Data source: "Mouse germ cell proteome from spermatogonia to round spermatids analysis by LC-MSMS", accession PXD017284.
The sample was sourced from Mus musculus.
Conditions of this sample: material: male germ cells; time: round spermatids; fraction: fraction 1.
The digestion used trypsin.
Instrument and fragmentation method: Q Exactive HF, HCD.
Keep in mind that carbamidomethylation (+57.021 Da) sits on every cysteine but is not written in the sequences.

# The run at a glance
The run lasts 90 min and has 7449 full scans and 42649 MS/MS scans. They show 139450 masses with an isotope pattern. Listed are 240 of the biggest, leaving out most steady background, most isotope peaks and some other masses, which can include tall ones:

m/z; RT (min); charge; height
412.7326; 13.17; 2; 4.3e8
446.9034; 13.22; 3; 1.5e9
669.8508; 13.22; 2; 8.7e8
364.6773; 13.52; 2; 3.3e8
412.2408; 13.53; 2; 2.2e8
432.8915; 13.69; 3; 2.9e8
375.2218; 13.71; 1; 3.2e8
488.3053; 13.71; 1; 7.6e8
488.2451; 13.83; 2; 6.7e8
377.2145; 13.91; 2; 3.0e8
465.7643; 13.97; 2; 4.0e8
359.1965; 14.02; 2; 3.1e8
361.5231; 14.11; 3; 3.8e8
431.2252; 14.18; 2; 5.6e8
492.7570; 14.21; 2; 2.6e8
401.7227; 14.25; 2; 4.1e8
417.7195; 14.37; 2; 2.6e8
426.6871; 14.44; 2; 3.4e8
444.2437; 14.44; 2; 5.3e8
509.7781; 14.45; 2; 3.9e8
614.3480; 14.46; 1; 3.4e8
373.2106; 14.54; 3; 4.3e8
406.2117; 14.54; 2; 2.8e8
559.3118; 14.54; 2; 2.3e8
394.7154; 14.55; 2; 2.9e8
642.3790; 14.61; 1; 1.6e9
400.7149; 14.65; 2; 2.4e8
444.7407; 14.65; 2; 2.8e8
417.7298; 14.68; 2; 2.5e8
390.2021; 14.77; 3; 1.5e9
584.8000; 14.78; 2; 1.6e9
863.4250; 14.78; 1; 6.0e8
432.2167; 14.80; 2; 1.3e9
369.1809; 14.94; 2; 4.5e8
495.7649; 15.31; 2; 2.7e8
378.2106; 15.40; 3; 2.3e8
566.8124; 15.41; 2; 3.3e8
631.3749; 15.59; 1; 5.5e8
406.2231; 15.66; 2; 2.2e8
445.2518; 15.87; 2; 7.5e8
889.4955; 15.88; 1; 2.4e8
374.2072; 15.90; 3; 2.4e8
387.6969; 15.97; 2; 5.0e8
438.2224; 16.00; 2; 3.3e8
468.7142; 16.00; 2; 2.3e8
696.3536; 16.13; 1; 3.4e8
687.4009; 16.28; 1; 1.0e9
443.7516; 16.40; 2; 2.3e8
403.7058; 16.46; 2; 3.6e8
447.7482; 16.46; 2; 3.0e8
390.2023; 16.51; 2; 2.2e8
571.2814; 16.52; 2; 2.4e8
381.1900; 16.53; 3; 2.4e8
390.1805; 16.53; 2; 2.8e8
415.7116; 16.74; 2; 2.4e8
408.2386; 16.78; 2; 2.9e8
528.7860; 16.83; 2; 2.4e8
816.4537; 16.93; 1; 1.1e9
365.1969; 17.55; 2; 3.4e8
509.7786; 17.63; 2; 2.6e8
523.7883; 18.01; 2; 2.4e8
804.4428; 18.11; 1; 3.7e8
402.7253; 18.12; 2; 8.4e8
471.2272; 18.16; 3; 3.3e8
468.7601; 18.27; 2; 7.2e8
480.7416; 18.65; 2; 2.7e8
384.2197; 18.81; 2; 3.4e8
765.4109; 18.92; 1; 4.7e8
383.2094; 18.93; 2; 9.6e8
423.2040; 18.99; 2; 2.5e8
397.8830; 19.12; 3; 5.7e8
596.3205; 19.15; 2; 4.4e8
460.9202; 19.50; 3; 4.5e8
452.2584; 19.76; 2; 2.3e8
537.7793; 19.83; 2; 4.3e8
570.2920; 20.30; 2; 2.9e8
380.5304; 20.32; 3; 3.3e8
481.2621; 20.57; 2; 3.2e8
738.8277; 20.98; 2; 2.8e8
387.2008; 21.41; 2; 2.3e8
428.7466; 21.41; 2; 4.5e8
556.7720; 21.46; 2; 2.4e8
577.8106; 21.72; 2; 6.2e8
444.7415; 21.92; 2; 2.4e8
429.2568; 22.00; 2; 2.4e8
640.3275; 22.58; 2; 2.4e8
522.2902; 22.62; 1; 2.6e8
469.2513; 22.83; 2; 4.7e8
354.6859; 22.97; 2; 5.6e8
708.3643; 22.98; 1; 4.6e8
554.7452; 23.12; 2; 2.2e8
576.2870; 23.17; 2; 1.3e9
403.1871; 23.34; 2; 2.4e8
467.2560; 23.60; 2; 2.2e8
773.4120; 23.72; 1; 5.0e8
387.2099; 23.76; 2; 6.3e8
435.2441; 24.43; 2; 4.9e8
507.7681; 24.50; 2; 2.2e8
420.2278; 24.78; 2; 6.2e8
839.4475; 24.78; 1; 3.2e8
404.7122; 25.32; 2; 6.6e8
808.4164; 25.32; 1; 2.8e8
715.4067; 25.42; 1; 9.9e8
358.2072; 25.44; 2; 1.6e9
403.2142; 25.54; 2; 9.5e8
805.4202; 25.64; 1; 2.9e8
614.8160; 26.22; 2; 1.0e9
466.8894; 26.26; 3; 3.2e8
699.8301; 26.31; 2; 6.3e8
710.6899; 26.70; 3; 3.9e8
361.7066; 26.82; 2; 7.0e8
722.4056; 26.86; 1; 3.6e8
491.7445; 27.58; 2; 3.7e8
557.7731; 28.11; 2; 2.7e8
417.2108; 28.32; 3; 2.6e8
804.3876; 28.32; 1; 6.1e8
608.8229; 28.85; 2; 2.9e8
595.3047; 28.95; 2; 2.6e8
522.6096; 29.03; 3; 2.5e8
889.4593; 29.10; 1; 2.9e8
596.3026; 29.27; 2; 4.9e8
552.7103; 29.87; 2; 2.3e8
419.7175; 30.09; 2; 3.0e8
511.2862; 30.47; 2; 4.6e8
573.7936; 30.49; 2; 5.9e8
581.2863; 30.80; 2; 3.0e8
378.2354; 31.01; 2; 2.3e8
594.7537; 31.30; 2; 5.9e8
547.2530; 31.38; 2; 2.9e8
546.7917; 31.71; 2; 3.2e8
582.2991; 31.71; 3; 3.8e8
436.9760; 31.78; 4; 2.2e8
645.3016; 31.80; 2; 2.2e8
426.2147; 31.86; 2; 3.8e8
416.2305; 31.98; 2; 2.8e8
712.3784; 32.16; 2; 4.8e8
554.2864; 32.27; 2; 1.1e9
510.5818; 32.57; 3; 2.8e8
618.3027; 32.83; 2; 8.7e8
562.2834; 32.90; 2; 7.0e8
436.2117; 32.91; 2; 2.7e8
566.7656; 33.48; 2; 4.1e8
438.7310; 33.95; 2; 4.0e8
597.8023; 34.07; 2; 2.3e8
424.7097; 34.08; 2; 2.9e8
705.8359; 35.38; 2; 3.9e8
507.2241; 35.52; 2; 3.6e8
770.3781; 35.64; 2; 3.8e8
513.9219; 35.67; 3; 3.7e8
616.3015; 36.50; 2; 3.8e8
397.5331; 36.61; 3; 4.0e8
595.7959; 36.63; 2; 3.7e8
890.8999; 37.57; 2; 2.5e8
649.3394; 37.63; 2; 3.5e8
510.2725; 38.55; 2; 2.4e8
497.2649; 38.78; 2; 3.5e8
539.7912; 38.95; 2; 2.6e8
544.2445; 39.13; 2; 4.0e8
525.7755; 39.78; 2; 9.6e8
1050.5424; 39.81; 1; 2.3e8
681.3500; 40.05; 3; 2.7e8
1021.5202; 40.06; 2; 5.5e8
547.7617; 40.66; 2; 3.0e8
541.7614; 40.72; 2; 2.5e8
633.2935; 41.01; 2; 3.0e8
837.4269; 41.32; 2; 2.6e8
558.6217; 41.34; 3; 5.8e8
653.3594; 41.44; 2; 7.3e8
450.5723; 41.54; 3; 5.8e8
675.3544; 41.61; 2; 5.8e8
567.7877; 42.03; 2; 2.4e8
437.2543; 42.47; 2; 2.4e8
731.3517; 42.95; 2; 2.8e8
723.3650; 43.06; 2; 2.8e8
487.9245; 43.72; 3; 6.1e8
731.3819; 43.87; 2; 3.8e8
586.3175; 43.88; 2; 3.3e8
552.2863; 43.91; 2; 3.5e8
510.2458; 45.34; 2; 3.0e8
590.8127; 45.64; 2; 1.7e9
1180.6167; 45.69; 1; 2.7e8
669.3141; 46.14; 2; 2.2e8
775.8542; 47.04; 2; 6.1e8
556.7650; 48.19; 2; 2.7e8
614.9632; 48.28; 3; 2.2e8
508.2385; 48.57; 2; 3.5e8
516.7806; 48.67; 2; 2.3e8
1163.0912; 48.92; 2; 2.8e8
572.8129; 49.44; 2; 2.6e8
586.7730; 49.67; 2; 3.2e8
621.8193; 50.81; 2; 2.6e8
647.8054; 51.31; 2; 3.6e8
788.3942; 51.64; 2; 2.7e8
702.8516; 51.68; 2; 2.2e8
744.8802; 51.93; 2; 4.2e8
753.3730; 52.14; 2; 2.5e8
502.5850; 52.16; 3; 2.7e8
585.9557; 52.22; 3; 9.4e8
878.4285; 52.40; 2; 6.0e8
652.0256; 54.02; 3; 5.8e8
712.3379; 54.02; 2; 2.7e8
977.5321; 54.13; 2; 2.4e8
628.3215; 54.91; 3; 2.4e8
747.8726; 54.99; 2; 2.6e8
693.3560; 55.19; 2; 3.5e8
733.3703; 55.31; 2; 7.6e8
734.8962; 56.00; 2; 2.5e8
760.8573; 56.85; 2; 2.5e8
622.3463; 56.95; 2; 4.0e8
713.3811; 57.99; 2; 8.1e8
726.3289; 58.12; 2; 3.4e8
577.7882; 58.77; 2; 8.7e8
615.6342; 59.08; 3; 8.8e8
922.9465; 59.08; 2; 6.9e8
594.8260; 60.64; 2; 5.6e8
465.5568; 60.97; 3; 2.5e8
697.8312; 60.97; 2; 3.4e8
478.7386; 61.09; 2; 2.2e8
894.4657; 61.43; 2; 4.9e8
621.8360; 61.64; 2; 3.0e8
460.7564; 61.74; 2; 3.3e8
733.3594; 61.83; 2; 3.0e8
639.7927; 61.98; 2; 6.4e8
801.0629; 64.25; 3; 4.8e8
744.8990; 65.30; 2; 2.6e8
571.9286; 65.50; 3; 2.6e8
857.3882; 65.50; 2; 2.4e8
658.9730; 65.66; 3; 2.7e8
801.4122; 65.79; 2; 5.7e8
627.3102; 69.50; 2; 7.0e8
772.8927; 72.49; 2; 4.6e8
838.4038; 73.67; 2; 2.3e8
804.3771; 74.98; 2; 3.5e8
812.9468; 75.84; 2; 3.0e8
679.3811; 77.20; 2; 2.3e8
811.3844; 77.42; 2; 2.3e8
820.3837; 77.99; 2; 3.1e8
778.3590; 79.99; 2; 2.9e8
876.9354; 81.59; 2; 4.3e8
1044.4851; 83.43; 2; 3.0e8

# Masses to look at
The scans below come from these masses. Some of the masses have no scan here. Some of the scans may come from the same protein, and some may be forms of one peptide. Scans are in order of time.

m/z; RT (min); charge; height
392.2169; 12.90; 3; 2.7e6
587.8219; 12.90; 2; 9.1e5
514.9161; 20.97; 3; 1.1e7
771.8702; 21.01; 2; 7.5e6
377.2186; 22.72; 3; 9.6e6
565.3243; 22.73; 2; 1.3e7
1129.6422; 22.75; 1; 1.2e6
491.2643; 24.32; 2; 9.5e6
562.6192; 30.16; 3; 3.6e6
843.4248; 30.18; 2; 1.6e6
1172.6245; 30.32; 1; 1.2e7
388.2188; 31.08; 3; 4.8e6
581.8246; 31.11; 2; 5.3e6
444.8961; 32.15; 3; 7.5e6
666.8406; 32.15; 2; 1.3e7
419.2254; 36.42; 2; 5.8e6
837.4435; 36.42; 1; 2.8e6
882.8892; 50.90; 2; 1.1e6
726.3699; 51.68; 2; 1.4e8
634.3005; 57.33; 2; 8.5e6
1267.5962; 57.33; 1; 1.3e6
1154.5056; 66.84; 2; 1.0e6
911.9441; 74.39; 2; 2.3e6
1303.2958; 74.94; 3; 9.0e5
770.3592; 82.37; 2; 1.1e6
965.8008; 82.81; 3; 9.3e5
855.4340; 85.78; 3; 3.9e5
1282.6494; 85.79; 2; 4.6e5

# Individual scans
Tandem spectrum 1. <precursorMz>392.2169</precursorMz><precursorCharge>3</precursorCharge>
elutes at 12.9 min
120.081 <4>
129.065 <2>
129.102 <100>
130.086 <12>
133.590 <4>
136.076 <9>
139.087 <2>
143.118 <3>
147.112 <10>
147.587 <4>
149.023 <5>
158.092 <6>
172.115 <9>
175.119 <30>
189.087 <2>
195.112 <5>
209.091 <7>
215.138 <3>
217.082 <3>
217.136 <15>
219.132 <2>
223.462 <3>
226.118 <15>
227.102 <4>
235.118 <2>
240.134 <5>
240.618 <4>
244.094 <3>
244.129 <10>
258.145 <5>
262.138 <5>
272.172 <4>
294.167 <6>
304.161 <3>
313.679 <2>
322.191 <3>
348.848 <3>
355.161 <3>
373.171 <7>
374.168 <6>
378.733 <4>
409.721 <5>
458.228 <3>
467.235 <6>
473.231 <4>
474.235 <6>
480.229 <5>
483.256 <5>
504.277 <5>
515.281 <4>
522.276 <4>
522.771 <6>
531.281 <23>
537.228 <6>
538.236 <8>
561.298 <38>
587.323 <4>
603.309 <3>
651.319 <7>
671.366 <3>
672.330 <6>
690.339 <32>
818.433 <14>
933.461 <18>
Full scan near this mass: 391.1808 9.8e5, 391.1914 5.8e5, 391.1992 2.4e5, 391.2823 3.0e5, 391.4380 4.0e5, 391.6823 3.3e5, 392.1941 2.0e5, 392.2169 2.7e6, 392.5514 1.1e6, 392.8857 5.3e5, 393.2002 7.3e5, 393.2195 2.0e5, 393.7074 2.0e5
Peak annotations:
ion	m/z
y1 +R	175.119
y2 +E	304.161
y4 +IS	504.277
y5 +G	561.298
y6 +E	690.339
y7 +K	818.433
y7^2+	409.721
y8 +D	933.461
y8^2+	467.235
y9^2+ +K	531.281
b6	671.366
y1-NH3	158.092
y3-NH3	374.168
y4-NH3^2+	244.129
y6-H2O	672.330
y8-H2O^2+	458.228
y9-H2O^2+	522.276
y9-NH3^2+	522.771
internal GIS-H2O	240.134
internal GIS	258.145
internal DKE-H2O	355.161
internal DKE	373.171
Suggested sequence: IKDKEGISER
Conf.: secure

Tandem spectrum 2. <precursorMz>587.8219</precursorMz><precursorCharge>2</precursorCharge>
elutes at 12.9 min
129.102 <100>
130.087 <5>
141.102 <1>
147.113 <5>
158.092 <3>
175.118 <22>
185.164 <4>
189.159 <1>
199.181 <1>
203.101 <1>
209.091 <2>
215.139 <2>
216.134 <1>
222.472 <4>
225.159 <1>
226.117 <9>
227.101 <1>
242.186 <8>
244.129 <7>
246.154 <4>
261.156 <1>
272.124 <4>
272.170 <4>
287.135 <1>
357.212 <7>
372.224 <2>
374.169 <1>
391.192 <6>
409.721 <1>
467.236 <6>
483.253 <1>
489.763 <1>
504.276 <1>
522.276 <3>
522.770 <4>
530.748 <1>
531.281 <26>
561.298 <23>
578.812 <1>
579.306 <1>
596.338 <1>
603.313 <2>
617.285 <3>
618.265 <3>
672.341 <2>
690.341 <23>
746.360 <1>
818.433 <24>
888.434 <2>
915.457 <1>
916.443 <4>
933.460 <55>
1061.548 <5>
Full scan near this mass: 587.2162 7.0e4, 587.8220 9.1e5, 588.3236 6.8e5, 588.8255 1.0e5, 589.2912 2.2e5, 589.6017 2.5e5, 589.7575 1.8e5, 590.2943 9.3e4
Same neutral mass as scan 1, in a different charge state and at about the same time. Recurring here: scan 1's y4, y5, y6, y7, y7^2+, y8, y8^2+ and y9^2+.
Peak annotations:
ion	m/z
y1 +R	175.118
y3 +SE	391.192
y4 +I	504.276
y5 +G	561.298
y6 +E	690.341
y7 +K	818.433
y7^2+	409.721
y8 +D	933.460
y8^2+	467.236
y9 +K	1061.548
y9^2+	531.281
b2 +IK	242.186
b3 +D	357.212
y1-NH3	158.092
y2-NH3	287.135
y3-NH3	374.169
y8-H2O	915.457
y8-NH3	916.443
y9-H2O^2+	522.276
y9-NH3^2+	522.770
b2-NH3	225.159
b5-H2O	596.338
precursor-NH3^2+	579.306
internal KD-CO	216.134
internal KD	244.129
internal KDK	372.224
Suggested sequence: IKDKEGISER
Conf.: secure

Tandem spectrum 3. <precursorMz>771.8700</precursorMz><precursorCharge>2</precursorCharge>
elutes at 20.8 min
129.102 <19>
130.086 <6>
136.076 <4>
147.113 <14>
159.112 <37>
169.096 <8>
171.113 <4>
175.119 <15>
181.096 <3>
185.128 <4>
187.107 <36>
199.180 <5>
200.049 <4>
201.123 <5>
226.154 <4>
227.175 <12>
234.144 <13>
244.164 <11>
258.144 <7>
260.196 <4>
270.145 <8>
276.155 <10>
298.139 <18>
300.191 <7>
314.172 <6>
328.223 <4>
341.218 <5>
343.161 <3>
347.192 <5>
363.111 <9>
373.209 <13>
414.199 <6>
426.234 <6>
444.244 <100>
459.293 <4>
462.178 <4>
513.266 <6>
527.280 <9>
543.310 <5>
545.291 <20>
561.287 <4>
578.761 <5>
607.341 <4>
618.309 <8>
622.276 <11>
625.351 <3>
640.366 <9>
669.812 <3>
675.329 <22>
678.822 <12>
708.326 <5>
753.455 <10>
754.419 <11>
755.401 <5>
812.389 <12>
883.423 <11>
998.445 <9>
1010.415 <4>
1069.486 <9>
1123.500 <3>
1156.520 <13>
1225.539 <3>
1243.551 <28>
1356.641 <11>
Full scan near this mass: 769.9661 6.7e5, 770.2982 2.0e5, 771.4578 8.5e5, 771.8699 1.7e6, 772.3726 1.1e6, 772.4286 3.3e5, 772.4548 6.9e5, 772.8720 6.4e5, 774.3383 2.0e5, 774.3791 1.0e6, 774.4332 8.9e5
Peak annotations:
ion	m/z
y1 +K	147.113
y2 +S	234.144
y5 +PTE	561.287
y6 +G	618.309
y7 +G	675.329
y8 +H	812.389
y9 +A	883.423
y10 +D	998.445
y11 +A	1069.486
y12 +S	1156.520
y12^2+	578.761
y13 +S	1243.551
y13^2+	622.276
y14 +I	1356.641
y14^2+	678.822
b2 +SV	187.107
b3 +I	300.191
b6 +SSA	545.291
y1-H2O	129.102
y1-NH3	130.086
y13-H2O	1225.539
y14-H2O^2+	669.812
b2-H2O	169.096
b6-H2O	527.280
a2	159.112
internal IS	201.123
Suggested sequence: SVISSADAHGGPTESK
Conf.: secure

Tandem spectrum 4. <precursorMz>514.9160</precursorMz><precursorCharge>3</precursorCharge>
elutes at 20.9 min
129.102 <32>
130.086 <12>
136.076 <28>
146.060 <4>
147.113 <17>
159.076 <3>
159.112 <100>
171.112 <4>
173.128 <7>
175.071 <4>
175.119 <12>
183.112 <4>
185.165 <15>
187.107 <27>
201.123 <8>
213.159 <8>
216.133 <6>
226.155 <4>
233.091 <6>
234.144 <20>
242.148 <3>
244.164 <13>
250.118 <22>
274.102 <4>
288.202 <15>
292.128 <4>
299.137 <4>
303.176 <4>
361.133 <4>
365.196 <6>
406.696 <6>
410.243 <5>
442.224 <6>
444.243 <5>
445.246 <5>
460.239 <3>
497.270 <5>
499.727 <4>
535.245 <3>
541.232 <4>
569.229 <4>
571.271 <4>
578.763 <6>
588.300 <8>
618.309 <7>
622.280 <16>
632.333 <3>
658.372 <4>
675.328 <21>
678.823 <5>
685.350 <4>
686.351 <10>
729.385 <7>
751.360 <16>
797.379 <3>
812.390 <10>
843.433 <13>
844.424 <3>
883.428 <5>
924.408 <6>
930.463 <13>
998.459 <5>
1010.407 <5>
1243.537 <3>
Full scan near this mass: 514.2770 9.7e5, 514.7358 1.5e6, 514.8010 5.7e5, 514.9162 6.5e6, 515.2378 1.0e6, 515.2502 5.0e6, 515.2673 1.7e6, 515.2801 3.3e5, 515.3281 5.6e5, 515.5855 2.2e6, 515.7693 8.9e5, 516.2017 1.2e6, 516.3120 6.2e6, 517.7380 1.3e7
The same neutral mass as scan 3, in a different charge state and at about the same time. Shared peaks include that scan's y7, y8, y9, y10, y12^2+, y13, y13^2+ and y14^2+.
Peak annotations:
ion	m/z
y1 +K	147.113
y2 +S	234.144
y6	618.309
y7 +G	675.328
y8 +H	812.390
y8^2+	406.696
y9 +A	883.428
y10 +D	998.459
y10^2+	499.727
y11^2+ +A	535.245
y12^2+ +S	578.763
y13 +S	1243.537
y13^2+	622.280
y14^2+ +I	678.823
b2 +SV	187.107
y1-H2O	129.102
y1-NH3	130.086
y2-H2O	216.133
a2	159.112
internal SA	159.076
internal IS-CO	173.128
internal SS	175.071
internal IS-H2O	183.112
internal VI-CO	185.165
internal IS	201.123
internal VI	213.159
internal SAD	274.102
internal SSAD	361.133
Suggested sequence: SVISSADAHGGPTESK
Conf.: secure

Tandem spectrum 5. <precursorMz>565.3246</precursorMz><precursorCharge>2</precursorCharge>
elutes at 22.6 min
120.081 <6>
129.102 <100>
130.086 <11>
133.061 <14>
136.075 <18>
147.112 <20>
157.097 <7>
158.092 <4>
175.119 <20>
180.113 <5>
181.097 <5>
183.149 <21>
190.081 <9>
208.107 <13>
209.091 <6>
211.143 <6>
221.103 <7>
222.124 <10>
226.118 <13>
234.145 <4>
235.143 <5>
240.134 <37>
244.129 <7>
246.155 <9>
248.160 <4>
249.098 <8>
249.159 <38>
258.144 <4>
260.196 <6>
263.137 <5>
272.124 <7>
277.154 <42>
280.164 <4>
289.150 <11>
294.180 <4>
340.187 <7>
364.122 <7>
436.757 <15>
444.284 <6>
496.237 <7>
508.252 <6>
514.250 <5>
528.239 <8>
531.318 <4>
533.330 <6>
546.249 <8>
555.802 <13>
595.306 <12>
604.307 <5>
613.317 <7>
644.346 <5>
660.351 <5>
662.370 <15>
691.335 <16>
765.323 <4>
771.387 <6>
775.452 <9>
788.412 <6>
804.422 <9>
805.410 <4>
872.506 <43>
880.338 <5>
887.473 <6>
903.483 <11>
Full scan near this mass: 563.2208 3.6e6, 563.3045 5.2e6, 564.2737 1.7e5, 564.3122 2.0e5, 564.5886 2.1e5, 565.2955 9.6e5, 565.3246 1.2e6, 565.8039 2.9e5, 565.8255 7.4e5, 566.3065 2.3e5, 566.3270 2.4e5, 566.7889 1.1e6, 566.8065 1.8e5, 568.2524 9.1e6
Peak annotations:
ion	m/z
y1 +K	147.112
y2 +I	260.196
y5 +SSV	533.330
y6 +E	662.370
y7 +I	775.452
y8 +P	872.506
y8^2+	436.757
b2 +EK	258.144
b7	771.387
y1-H2O	129.102
y1-NH3	130.086
b2-H2O	240.134
internal PIE	340.187
internal PIESS	514.250
internal PIESSV	613.317
Suggested sequence: EKPIESSVIK
Conf.: secure

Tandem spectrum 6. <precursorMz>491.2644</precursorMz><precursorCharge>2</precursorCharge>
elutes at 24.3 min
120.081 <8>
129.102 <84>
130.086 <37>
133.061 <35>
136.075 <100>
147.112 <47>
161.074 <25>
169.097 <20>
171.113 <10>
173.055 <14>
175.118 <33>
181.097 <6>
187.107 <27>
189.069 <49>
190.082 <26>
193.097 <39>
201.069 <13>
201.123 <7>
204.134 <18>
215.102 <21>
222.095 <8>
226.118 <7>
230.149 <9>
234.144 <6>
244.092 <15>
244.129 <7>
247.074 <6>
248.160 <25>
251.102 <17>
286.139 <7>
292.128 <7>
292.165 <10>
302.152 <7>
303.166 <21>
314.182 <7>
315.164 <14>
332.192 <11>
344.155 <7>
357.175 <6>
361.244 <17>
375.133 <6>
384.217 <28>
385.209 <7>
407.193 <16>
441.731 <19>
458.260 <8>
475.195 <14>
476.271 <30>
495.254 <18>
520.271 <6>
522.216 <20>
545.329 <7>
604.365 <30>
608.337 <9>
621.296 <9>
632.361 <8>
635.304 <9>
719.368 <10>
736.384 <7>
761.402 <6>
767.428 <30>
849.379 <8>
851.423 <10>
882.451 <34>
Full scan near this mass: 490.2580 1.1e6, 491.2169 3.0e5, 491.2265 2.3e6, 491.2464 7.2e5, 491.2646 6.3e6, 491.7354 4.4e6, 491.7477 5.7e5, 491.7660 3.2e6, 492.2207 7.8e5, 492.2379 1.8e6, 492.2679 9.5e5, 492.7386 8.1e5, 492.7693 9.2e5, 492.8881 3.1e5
Peak annotations:
ion	m/z
y1 +K	147.112
y2 +T	248.160
y3 +I	361.244
y4 +D	476.271
y5 +K	604.365
y6 +Y	767.428
y6^2+	384.217
y7 +D	882.451
y7^2+	441.731
b2 +VD	215.102
y1-H2O	129.102
y1-NH3	130.086
y2-H2O	230.149
y4-H2O	458.260
a2	187.107
internal DYK	407.193
internal DYKD	522.216
imm. Y	136.075
Suggested sequence: VDYKDITK
Conf.: secure

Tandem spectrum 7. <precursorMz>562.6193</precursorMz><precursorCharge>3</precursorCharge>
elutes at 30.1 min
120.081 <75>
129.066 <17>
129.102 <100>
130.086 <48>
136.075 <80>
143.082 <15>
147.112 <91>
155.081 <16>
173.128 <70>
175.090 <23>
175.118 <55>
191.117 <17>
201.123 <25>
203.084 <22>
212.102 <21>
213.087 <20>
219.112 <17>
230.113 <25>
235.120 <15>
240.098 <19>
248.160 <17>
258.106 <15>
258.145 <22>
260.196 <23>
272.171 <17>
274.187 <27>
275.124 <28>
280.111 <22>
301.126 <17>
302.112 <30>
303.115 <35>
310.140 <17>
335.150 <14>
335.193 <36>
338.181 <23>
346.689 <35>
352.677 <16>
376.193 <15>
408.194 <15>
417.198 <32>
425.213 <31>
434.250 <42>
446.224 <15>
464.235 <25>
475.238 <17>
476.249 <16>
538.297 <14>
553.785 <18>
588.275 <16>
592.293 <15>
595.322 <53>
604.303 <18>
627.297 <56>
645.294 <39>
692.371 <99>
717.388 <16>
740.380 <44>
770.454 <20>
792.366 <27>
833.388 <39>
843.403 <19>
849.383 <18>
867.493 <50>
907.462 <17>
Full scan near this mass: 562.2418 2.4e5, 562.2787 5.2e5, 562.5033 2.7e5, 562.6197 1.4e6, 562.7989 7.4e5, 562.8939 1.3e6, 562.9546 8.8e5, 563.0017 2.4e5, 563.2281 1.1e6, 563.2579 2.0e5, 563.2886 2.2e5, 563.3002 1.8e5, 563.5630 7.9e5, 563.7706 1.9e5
Peak annotations:
ion	m/z
y1 +K	147.112
y2 +T	248.160
y3 +S	335.193
y4 +E	464.235
y5 +Y	627.297
y6 +L	740.380
b2 +SL	201.123
b3 +H	338.181
b4 +H	475.238
b6^2+ +TQ	352.677
b7 +E	833.388
b7^2+	417.198
y1-H2O	129.102
y1-NH3	130.086
y4-H2O	446.224
b7-H2O^2+	408.194
a2	173.128
imm. Y	136.075
Suggested sequence: SLHHTQELLYESTK
Conf.: secure
Likely co-fragmented peptide: MAEFGPDSGGR (2+), giving y1 175.118, b2 203.084, y4 376.193, y6 588.275, y7 645.294, y8 792.366

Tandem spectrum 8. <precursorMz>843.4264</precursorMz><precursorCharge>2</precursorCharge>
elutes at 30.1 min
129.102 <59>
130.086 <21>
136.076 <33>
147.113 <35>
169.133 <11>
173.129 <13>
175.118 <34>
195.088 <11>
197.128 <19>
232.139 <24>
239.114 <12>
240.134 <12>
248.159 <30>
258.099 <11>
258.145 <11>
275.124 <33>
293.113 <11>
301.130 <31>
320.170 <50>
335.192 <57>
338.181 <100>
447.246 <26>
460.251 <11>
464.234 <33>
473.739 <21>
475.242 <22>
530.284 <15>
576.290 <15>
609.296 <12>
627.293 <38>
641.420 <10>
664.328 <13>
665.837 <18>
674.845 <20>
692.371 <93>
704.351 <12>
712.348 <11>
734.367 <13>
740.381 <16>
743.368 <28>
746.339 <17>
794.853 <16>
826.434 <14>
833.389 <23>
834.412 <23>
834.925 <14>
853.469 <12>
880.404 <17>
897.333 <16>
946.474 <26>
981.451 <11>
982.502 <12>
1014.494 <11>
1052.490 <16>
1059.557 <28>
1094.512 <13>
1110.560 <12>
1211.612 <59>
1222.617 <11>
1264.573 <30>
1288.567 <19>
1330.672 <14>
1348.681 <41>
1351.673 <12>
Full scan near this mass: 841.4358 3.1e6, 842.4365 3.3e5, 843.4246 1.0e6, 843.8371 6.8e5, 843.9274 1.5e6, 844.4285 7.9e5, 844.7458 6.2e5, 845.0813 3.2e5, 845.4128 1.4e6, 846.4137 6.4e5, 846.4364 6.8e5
The same neutral mass as scan 7, in a different charge state and at about the same time. The peaks in common include that scan's b4, b7, y1, y2, y3, y4, y5 and y6.
Peak annotations:
ion	m/z
y1 +K	147.113
y2 +T	248.159
y3 +S	335.192
y4 +E	464.234
y5 +Y	627.293
y6 +L	740.381
y7 +L	853.469
y8 +E	982.502
y9 +Q	1110.560
y10 +T	1211.612
y11 +H	1348.681
y11^2+	674.845
y12^2+ +H	743.368
b3 +SLH	338.181
b4 +H	475.242
b5 +T	576.290
b6 +Q	704.351
b7 +E	833.389
b8 +L	946.474
b8^2+	473.739
b9 +L	1059.557
b9^2+	530.284
b10 +Y	1222.617
b11 +E	1351.673
y1-H2O	129.102
y1-NH3	130.086
y5-H2O	609.296
y11-H2O	1330.672
y11-H2O^2+	665.837
y12-H2O^2+	734.367
b3-H2O	320.170
a2	173.129
a4	447.246
precursor-H2O^2+	834.412
precursor-NH3^2+	834.925
internal HT	239.114
internal HH	275.124
internal YE	293.113
imm. Y	136.076
Suggested sequence: SLHHTQELLYESTK
Conf.: secure

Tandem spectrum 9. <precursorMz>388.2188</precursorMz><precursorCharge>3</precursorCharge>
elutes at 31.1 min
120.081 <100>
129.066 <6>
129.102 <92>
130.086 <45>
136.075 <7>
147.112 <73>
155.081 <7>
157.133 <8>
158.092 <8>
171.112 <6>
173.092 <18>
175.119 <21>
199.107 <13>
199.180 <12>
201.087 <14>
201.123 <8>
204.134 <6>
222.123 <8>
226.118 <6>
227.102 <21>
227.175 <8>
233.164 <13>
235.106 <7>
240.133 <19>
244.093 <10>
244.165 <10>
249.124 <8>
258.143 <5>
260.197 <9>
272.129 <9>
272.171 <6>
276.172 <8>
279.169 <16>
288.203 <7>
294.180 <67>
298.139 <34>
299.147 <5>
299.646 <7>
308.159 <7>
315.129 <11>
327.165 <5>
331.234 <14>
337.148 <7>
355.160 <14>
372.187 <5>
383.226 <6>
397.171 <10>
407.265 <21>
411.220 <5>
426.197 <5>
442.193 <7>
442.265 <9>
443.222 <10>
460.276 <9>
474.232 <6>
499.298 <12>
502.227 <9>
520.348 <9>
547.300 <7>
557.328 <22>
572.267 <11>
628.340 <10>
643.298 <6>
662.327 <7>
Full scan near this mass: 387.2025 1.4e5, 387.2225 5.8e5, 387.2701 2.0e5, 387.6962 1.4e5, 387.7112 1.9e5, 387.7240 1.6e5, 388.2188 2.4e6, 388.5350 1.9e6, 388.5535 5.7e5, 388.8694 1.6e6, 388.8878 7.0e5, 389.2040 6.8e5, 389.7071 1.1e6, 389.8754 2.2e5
Peak annotations:
ion	m/z
y1 +K	147.112
y2 +F	294.180
y3 +I	407.265
y3^2+	204.134
y4 +I	520.348
b2 +AE	201.087
b4 +KN	443.222
b5 +E	572.267
b6 +A	643.298
y1-H2O	129.102
y1-NH3	130.086
y2-H2O	276.172
b4-NH3	426.197
a2	173.092
internal NEA	315.129
internal EKN	372.187
imm. F	120.081
Suggested sequence: AEKNEAIIFK
Conf.: secure

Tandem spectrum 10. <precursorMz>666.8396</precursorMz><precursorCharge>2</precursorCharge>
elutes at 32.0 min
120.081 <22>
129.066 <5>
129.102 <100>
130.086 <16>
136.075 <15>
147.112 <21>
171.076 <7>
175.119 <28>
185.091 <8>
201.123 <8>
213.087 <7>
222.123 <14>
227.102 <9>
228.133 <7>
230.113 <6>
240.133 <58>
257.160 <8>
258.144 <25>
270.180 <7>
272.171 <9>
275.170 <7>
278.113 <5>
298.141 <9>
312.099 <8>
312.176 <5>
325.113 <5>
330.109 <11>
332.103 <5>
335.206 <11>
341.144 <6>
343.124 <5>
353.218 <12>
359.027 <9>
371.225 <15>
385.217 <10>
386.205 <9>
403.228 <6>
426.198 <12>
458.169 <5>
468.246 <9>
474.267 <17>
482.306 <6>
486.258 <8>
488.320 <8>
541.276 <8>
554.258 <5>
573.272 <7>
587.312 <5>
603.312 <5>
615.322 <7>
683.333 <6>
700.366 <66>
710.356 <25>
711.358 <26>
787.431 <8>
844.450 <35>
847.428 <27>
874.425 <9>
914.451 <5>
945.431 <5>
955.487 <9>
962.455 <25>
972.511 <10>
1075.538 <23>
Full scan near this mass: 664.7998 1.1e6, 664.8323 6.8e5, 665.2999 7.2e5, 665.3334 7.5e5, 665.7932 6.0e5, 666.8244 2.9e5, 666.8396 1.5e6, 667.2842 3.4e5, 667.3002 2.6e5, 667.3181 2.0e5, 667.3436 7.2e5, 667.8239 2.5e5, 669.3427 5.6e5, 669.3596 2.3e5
Peak annotations:
ion	m/z
y1 +K	147.112
y2 +Q	275.170
y3 +Q	403.228
y4 +A	474.267
y5 +E	603.312
y6 +P	700.366
y7 +F	847.428
y8 +D	962.455
y9 +L	1075.538
b2 +EK	258.144
b3 +L	371.225
b4 +D	486.258
y1-H2O	129.102
y1-NH3	130.086
y2-H2O	257.160
y3-H2O	385.217
y3-NH3	386.205
y6-NH3	683.333
y8-NH3	945.431
b2-H2O	240.133
b3-H2O	353.218
b4-H2O	468.246
b5-H2O	615.322
internal PE	227.102
internal PEA	298.141
internal PEAQ	426.198
internal PEAQQ	554.258
imm. F	120.081
Suggested sequence: EKLDFPEAQQK
Conf.: secure

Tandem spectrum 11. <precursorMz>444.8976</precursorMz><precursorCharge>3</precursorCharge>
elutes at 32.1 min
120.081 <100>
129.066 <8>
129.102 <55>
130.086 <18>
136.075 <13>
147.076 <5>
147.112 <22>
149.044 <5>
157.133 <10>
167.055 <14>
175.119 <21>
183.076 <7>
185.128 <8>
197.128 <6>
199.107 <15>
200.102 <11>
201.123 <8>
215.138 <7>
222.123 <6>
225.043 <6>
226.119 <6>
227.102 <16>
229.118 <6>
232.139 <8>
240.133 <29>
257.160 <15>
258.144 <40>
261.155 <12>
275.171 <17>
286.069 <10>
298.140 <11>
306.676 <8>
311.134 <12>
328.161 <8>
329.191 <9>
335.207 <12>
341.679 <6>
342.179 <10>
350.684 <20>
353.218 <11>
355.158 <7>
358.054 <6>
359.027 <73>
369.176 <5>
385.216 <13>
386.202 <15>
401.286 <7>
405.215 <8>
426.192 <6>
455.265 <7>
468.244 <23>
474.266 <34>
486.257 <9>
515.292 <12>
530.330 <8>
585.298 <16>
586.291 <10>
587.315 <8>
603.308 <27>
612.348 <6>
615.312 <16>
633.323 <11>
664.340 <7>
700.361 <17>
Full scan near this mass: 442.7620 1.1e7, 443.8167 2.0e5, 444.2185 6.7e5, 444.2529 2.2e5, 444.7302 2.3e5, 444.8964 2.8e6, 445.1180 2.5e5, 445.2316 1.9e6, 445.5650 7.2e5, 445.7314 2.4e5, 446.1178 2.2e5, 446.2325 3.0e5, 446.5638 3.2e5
The same neutral mass as scan 10, at another charge and at about the same time. The peaks in common include that scan's b2, b4, y1, y2, y4, y5 and y6.
Peak annotations:
ion	m/z
y1 +K	147.112
y2 +Q	275.171
y4 +AQ	474.266
y5 +E	603.308
y6 +P	700.361
y6^2+	350.684
b2 +EK	258.144
b4 +LD	486.257
b5 +F	633.323
y1-H2O	129.102
y1-NH3	130.086
y2-H2O	257.160
y3-H2O	385.216
y3-NH3	386.202
y5-H2O	585.298
y6-H2O^2+	341.679
b2-H2O	240.133
b3-H2O	353.218
b4-H2O	468.244
b5-H2O	615.312
internal PE-CO	199.107
internal AQ	200.102
internal LD-CO	201.123
internal PE	227.102
internal LD	229.118
internal PEA	298.140
internal AQQ	328.161
imm. F	120.081
Suggested sequence: EKLDFPEAQQK
Conf.: secure

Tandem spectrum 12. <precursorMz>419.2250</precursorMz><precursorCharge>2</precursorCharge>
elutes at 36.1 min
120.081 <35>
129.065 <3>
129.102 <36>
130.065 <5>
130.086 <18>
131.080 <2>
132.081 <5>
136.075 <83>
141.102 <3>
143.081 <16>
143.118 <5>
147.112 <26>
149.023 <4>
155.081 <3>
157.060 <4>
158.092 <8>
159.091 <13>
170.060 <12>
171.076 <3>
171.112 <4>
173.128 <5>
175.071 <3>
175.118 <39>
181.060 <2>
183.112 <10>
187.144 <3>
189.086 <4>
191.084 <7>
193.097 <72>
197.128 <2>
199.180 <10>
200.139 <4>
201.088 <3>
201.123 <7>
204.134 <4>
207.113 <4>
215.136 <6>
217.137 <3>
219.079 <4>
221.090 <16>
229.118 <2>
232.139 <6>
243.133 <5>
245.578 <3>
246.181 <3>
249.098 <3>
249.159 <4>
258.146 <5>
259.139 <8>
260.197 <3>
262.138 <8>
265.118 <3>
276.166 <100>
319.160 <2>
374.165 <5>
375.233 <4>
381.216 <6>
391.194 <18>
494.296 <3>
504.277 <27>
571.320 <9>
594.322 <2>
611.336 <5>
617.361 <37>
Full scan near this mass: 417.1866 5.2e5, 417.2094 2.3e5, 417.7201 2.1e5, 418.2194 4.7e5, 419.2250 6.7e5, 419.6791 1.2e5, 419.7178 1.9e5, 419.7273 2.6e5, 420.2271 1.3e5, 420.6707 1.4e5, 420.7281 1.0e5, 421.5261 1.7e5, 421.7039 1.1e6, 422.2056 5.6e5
Peak annotations:
ion	m/z
y1 +R	175.118
y2 +T	276.166
y3 +D	391.194
y4 +I	504.277
y5 +L	617.361
b2 +GY	221.090
y1-NH3	158.092
y2-NH3	259.139
y3-NH3	374.165
a2	193.097
internal ID-CO	201.123
internal ID	229.118
imm. Y	136.075
Suggested sequence: GYLIDTR
Conf.: secure

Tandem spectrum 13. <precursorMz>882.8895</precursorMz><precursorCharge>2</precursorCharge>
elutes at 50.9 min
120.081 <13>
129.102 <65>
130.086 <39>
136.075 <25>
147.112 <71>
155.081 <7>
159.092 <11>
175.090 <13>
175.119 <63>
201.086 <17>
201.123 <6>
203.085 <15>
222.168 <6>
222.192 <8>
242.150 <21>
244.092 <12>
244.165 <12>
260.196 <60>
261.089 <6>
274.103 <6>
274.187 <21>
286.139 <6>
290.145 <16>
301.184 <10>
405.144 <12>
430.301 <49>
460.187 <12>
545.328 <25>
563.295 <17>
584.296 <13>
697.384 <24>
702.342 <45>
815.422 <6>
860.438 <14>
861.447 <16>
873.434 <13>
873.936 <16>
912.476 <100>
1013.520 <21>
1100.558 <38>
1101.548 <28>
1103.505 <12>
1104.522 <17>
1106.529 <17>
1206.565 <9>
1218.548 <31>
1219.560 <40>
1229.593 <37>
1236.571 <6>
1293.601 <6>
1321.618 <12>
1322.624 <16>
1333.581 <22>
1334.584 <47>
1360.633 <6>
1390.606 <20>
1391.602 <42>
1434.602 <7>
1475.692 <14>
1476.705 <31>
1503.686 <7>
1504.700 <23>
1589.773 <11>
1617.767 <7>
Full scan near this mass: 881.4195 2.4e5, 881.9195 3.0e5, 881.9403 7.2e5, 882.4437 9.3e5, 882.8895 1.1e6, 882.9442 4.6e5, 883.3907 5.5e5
Peak annotations:
ion	m/z
y1 +R	175.119
y2 +D	290.145
y6	702.342
y7 +L	815.422
y8 +P	912.476
y9 +T	1013.520
y10 +S	1100.558
y11 +E	1229.593
y12 +M	1360.633
b2 +MA	203.085
b4 +DS	405.144
a2	175.090
internal ADS	274.103
internal STP	286.139
Suggested sequence: MADSMESTPLPSVEDR
Conf.: secure

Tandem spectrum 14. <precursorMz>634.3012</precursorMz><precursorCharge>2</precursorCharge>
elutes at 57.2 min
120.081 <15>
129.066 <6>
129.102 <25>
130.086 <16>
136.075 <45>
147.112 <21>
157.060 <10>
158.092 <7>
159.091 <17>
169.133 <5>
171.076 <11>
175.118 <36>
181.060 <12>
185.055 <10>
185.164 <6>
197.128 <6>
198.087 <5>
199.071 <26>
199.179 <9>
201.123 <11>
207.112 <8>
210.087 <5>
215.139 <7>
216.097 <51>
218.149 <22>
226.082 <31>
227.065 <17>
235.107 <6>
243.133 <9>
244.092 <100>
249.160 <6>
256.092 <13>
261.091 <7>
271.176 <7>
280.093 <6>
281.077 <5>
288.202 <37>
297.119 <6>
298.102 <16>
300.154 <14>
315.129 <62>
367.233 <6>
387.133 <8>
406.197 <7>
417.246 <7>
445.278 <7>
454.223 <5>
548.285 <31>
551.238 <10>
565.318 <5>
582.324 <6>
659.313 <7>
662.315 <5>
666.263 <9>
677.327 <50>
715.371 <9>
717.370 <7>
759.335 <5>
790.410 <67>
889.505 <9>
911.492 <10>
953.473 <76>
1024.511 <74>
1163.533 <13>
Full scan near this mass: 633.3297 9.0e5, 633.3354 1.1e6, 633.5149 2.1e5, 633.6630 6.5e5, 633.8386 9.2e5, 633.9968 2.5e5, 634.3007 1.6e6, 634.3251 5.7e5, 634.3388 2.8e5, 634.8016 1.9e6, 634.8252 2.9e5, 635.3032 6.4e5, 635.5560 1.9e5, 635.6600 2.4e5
Peak annotations:
ion	m/z
y1 +R	175.118
y2 +L	288.202
y3 +E	417.246
y4 +M	548.285
y5 +E	677.327
y6 +L	790.410
y7 +Y	953.473
y8 +A	1024.511
b2 +NE	244.092
b3 +A	315.129
y1-NH3	158.092
y2-NH3	271.176
y5-H2O	659.313
b2-H2O	226.082
b2-NH3	227.065
b3-H2O	297.119
b3-NH3	298.102
a2	216.097
internal AY-CO	207.112
internal LE-CO	215.139
internal AY	235.107
internal LE	243.133
internal EM	261.091
internal YLE	406.197
imm. Y	136.075
Suggested sequence: NEAYLEMELR
Conf.: secure

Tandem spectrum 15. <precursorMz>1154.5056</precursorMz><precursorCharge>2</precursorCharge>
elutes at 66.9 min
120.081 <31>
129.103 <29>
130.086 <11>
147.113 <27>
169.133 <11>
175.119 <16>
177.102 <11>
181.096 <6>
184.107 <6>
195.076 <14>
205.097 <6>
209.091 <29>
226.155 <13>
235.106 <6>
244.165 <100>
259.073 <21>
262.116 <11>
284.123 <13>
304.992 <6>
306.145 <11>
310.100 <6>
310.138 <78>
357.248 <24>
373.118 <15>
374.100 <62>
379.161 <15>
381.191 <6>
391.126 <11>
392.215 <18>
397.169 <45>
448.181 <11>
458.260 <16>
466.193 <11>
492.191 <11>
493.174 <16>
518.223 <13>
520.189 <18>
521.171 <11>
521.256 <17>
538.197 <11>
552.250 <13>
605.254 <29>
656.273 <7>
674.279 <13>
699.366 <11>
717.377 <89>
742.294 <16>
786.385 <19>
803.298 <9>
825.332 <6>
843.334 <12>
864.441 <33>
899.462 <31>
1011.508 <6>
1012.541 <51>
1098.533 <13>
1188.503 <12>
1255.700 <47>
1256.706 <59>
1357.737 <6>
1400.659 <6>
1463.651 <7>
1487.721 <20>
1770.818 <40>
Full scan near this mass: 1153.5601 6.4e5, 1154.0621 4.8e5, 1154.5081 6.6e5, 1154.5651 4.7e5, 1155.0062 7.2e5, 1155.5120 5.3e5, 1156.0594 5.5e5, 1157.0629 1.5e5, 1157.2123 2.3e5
Peak annotations:
ion	m/z
y1 +K	147.113
y4 +SGT	392.215
y5 +E	521.256
y7 +PV	717.377
y8 +F	864.441
y9 +F	1011.508
y10 +S	1098.533
y13 +SSQ	1400.659
y14 +S	1487.721
y17 +PGE	1770.818
b3 +QM(ox)D	391.126
b4 +F	538.197
y1-H2O	129.103
y1-NH3	130.086
y7-H2O	699.366
b2-NH3	259.073
b3-H2O	373.118
b3-NH3	374.100
b4-H2O	520.189
b4-NH3	521.171
b7-H2O	803.298
internal PGE	284.123
imm. F	120.081
Suggested sequence: QM(ox)DFPGESSSQSFFPVESGTK
Conf.: secure

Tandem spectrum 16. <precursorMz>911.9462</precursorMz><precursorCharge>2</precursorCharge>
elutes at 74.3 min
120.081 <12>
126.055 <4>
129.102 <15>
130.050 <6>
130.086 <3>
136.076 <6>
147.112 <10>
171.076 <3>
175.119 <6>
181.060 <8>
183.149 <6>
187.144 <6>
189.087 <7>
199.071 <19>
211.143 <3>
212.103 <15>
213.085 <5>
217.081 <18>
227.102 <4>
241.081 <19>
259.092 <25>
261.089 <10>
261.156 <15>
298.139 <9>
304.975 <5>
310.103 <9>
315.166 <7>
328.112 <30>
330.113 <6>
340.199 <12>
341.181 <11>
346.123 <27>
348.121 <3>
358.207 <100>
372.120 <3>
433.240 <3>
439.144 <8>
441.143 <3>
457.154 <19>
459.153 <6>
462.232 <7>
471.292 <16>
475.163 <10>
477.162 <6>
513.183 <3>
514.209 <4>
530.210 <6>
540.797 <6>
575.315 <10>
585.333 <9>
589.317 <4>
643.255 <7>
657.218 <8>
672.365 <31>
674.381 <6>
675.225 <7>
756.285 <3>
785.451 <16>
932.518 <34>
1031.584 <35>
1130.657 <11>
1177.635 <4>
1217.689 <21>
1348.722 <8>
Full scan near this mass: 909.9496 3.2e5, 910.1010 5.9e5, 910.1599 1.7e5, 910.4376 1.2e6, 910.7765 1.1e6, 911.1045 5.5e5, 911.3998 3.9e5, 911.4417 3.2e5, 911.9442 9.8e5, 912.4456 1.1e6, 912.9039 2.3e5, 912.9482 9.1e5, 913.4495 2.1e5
Peak annotations:
ion	m/z
y1 +K	147.112
y2 +N	261.156
y3 +P	358.207
y4 +L	471.292
y5 +N	585.333
y6 +S	672.365
y7 +I	785.451
y8 +F	932.518
y9 +V	1031.584
y10 +V	1130.657
y11 +S	1217.689
y12 +M	1348.722
b2 +ES	217.081
b3 +E	346.123
b4 +E	475.163
y1-H2O	129.102
y1-NH3	130.086
y3-H2O	340.199
y3-NH3	341.181
b2-H2O	199.071
b3-H2O	328.112
b4-H2O	457.154
b6-H2O	675.225
a2	189.087
internal LP-CO	183.149
internal LP	211.143
internal PN	212.103
internal EE-H2O	241.081
internal EE	259.092
internal EM	261.089
internal ISN	315.166
internal EMS-H2O	330.113
internal EMS	348.121
internal SVVF	433.240
internal FISN	462.232
internal SEEM	477.162
imm. F	120.081
Suggested sequence: ESEEMSVVFISNLPNK
Conf.: secure

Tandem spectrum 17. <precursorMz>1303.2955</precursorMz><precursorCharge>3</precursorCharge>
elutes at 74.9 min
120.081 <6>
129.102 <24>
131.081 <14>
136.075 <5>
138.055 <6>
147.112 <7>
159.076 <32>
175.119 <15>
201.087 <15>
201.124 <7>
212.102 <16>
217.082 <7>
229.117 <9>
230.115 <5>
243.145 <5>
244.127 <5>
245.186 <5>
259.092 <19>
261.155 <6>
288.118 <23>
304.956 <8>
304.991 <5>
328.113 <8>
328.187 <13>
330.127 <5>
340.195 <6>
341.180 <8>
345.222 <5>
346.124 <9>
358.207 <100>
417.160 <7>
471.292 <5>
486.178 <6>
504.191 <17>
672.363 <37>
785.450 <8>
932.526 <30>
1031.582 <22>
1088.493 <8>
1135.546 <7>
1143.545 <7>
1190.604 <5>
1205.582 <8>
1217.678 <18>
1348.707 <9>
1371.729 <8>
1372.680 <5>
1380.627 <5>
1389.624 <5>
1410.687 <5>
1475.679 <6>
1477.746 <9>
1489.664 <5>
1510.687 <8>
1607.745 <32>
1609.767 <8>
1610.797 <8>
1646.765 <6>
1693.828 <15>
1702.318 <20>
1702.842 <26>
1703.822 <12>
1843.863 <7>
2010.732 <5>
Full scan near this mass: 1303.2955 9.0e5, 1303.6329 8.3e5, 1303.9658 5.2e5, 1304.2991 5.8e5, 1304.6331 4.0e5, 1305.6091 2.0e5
Compared with scan 16, this peptide measures about 2084.99 Da heavier. The peaks in common include that scan's y3, y4, y6, y7, y8, y9, y11 and y12.
Peak annotations:
ion	m/z
y1 +K	147.112
y2 +N	261.155
y2^2+	131.081
y3 +P	358.207
y4 +L	471.292
y6 +SN	672.363
y7 +I	785.450
y8 +F	932.526
y9 +V	1031.582
y11 +SV	1217.678
y12 +M	1348.707
y13 +E	1477.746
y15 +SE	1693.828
y25^2+	1410.687
y29^2+	1610.797
y31^2+ +PS	1702.842
b2 +SA	159.076
b3 +E	288.118
b4 +E	417.160
b5 +S	504.191
b14	1389.624
b16 +KE	1646.765
y1-H2O	129.102
y2-H2O	243.145
y2-NH3	244.127
y3-H2O	340.195
y3-NH3	341.180
b5-H2O	486.178
b26-H2O^2+	1380.627
b30-H2O^2+	1609.767
internal AE	201.087
internal IS	201.124
internal PN	212.102
internal ES	217.082
internal EE	259.092
internal EES-H2O	328.113
internal AEE	330.127
internal EES	346.124
imm. F	120.081
Suggested sequence: SAEESPSGTLEATEKEPVN(deam)KESEEMSVVFISNLPNK
Conf.: uncertain
Other contenders: SAEESPSGTLEATEKEPVNKESEEMSVVFISNLPNK picked at isotope +1 [outside chance]
The extra dalton could be deamidation or an isotope peak.

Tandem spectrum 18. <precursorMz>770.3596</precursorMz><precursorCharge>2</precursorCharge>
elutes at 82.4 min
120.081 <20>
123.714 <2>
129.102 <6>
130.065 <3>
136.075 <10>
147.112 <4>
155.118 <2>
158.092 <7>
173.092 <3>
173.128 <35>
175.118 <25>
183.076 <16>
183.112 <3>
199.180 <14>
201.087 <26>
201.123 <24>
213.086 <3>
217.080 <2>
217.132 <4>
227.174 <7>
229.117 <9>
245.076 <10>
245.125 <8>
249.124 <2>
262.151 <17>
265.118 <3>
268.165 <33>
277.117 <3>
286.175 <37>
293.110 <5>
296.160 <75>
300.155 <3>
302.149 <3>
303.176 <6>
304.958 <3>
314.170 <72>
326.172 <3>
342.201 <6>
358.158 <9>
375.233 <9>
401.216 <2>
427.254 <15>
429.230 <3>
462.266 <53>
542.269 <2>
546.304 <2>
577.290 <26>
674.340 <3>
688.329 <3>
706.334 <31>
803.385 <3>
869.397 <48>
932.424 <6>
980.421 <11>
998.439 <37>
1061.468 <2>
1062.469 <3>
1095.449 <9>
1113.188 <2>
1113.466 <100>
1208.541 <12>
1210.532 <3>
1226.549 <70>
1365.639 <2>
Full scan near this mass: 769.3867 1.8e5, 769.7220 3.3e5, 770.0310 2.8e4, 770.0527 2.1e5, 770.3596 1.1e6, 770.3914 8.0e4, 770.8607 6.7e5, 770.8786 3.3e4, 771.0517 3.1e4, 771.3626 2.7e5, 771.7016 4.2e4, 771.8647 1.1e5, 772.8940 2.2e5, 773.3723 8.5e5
Peak annotations:
ion	m/z
y1 +R	175.118
y2 +S	262.151
y3 +L	375.233
y4 +S	462.266
y5 +D	577.290
y6 +E	706.334
y7 +Y	869.397
y8 +E	998.439
y9 +D	1113.466
y10 +L	1226.549
b2 +(ac)-AS	201.087
b3 +I	314.170
b4 +L	427.254
y1-NH3	158.092
y2-NH3	245.125
y6-H2O	688.329
y8-H2O	980.421
y9-H2O	1095.449
y10-H2O	1208.541
b2-H2O	183.076
b3-H2O	296.160
a2	173.092
a3	286.175
internal SI-CO	173.128
internal SI-H2O	183.112
internal SI	201.123
internal DE-CO	217.080
internal LD	229.117
internal DE	245.076
internal EY-CO	265.118
internal EY	293.110
internal ILD	342.201
internal LDE	358.158
internal SILD	429.230
imm. Y	136.075
Suggested sequence: (ac)-ASILDEYEDSLSR
Conf.: secure
Likely co-fragmented peptide: LIETLQPFGVFEEEEELQR (3+), giving b2 227.174, y2 303.176, y5 674.340, y6 803.385, y7 932.424, y8 1061.468

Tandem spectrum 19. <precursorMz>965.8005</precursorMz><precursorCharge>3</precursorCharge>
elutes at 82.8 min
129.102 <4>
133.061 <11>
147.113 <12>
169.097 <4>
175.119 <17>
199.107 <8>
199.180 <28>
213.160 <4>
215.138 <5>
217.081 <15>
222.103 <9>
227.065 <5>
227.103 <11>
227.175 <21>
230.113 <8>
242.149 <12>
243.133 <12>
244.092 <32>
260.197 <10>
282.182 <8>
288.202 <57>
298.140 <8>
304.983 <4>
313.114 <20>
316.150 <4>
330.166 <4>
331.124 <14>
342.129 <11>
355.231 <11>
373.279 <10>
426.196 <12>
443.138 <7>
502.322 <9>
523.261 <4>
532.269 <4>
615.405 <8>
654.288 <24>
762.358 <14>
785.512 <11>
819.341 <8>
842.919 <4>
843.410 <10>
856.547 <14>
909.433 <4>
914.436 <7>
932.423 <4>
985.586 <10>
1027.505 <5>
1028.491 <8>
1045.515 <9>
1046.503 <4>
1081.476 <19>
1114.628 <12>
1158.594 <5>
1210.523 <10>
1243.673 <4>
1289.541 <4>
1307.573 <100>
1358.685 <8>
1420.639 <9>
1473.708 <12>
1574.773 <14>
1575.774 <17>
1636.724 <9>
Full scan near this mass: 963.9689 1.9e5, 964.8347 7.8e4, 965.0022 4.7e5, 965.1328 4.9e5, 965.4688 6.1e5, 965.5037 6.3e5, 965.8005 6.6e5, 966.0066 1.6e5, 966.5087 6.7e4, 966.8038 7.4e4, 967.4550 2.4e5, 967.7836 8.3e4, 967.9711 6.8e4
Peak annotations:
ion	m/z
y1 +R	175.119
y2 +I	288.202
y4 +ED	532.269
y6 +TE	762.358
y7 +F	909.433
y9 +DG	1081.476
y10 +E	1210.523
y11 +P	1307.573
y11^2+	654.288
y12 +L	1420.639
y14 +SE	1636.724
b2 +DQ	244.092
b3 +S	331.124
b8	819.341
b9 +I	932.423
b10 +L	1045.515
b11 +L	1158.594
b2-NH3	227.065
b3-H2O	313.114
b4-H2O	426.196
b10-H2O	1027.505
b10-NH3	1028.491
internal PE-CO	199.107
internal IL-CO	199.180
internal LV	213.160
internal EL-CO	215.138
internal SE	217.081
internal PE	227.103
internal IL	227.175
internal EL	243.133
internal VSE-H2O	298.140
internal VSE	316.150
internal SEL	330.166
internal PED	342.129
Suggested sequence: DQSLSSNSILLVSELPEDGFTEEDIR picked at isotope +2
Conf.: secure

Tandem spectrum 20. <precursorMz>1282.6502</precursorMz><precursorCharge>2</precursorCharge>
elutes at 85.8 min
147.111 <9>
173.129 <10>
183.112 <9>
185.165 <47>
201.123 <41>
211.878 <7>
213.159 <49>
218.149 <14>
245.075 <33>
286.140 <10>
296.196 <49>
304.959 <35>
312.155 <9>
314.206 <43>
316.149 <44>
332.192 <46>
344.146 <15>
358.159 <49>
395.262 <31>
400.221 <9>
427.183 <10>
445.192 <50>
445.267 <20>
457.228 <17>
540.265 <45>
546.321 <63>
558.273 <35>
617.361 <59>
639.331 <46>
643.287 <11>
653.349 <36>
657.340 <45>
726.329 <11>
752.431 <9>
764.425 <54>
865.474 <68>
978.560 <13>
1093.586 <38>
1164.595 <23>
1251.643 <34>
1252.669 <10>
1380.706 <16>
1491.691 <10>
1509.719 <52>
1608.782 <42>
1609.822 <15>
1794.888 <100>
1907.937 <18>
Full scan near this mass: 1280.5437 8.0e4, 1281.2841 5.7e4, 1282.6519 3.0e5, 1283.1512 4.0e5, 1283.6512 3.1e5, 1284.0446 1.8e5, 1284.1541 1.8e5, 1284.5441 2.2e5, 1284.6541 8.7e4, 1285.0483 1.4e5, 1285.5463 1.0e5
Peak annotations:
ion	m/z
y1 +K	147.111
y2 +A	218.149
y3 +N	332.192
y5 +TL	546.321
y6 +A	617.361
y7 +F	764.425
y8 +T	865.474
y9 +I	978.560
y10 +D	1093.586
y12 +SA	1251.643
y13 +E	1380.706
y14 +E	1509.719
y15 +V	1608.782
y17 +GE	1794.888
y18 +I	1907.937
b2 +LV	213.159
b3 +T	314.206
b6 +VDE	657.340
y2-NH3	201.123
b3-H2O	296.196
b4-H2O	395.262
b6-H2O	639.331
b7-H2O	752.431
a2	185.165
internal DE	245.075
internal GEV	286.140
internal TVD	316.149
internal VDE	344.146
internal DEI	358.159
internal TVDE	445.192
internal VDEI	457.228
Suggested sequence: LVTVDEIGEVEESADITFATLNAK
Conf.: secure

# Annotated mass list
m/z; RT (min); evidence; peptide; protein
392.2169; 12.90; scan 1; IKDKEGISER; Ccdc77
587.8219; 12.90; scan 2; IKDKEGISER; Ccdc77
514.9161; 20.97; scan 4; SVISSADAHGGPTESK; Znf638
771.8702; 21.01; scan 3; SVISSADAHGGPTESK; Znf638
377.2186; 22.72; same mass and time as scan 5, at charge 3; EKPIESSVIK; Znf638
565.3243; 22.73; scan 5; EKPIESSVIK; Znf638
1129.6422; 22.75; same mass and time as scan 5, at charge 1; EKPIESSVIK; Znf638
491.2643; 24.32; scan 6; VDYKDITK; Znf638
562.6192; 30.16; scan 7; SLHHTQELLYESTK; Ccdc77
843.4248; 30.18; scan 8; SLHHTQELLYESTK; Ccdc77
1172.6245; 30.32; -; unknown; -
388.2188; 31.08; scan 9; AEKNEAIIFK; Znf638
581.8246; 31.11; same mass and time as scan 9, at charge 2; AEKNEAIIFK; Znf638
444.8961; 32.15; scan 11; EKLDFPEAQQK; Znf638
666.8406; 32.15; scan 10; EKLDFPEAQQK; Znf638
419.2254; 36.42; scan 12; GYLIDTR; Mtmr9
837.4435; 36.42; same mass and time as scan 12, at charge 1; GYLIDTR; Mtmr9
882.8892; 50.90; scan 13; MADSMESTPLPSVEDR; Ccdc77
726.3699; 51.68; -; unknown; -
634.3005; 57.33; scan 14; NEAYLEMELR; Znf638
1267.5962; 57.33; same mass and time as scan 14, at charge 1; NEAYLEMELR; Znf638
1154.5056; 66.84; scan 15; QM(ox)DFPGESSSQSFFPVESGTK; Znf638
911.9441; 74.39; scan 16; ESEEMSVVFISNLPNK; Znf638
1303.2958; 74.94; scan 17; SAEESPSGTLEATEKEPVN(deam)KESEEMSVVFISNLPNK (uncertain); Znf638
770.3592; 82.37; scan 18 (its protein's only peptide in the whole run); (ac)-ASILDEYEDSLSR; Vps18 (rests on one peptide)
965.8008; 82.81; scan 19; DQSLSSNSILLVSELPEDGFTEEDIR picked at isotope +2; Znf638
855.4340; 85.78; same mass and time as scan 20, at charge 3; LVTVDEIGEVEESADITFATLNAK; Znf638
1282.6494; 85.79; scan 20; LVTVDEIGEVEESADITFATLNAK; Znf638

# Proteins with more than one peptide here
- Scans 1, 2, 7, 8 and 13: 3 peptides of Coiled-coil domain-containing protein 77 (Ccdc77, Q9CZH8). These scans cover residues 35-50, 204-213 and 274-287 of its 489 residues.
- Scans 3, 4, 5, 6, 9, 10, 11, 14, 15, 16, 17, 19 and 20: 11 peptides of Zinc finger protein 638 (Znf638, Q61464). These scans cover residues 85-95, 271-291, 353-368, 669-694, 713-722, 877-912, 1329-1338, 1350-1359, 1478-1485 and 1673-1696 of its 1960 residues.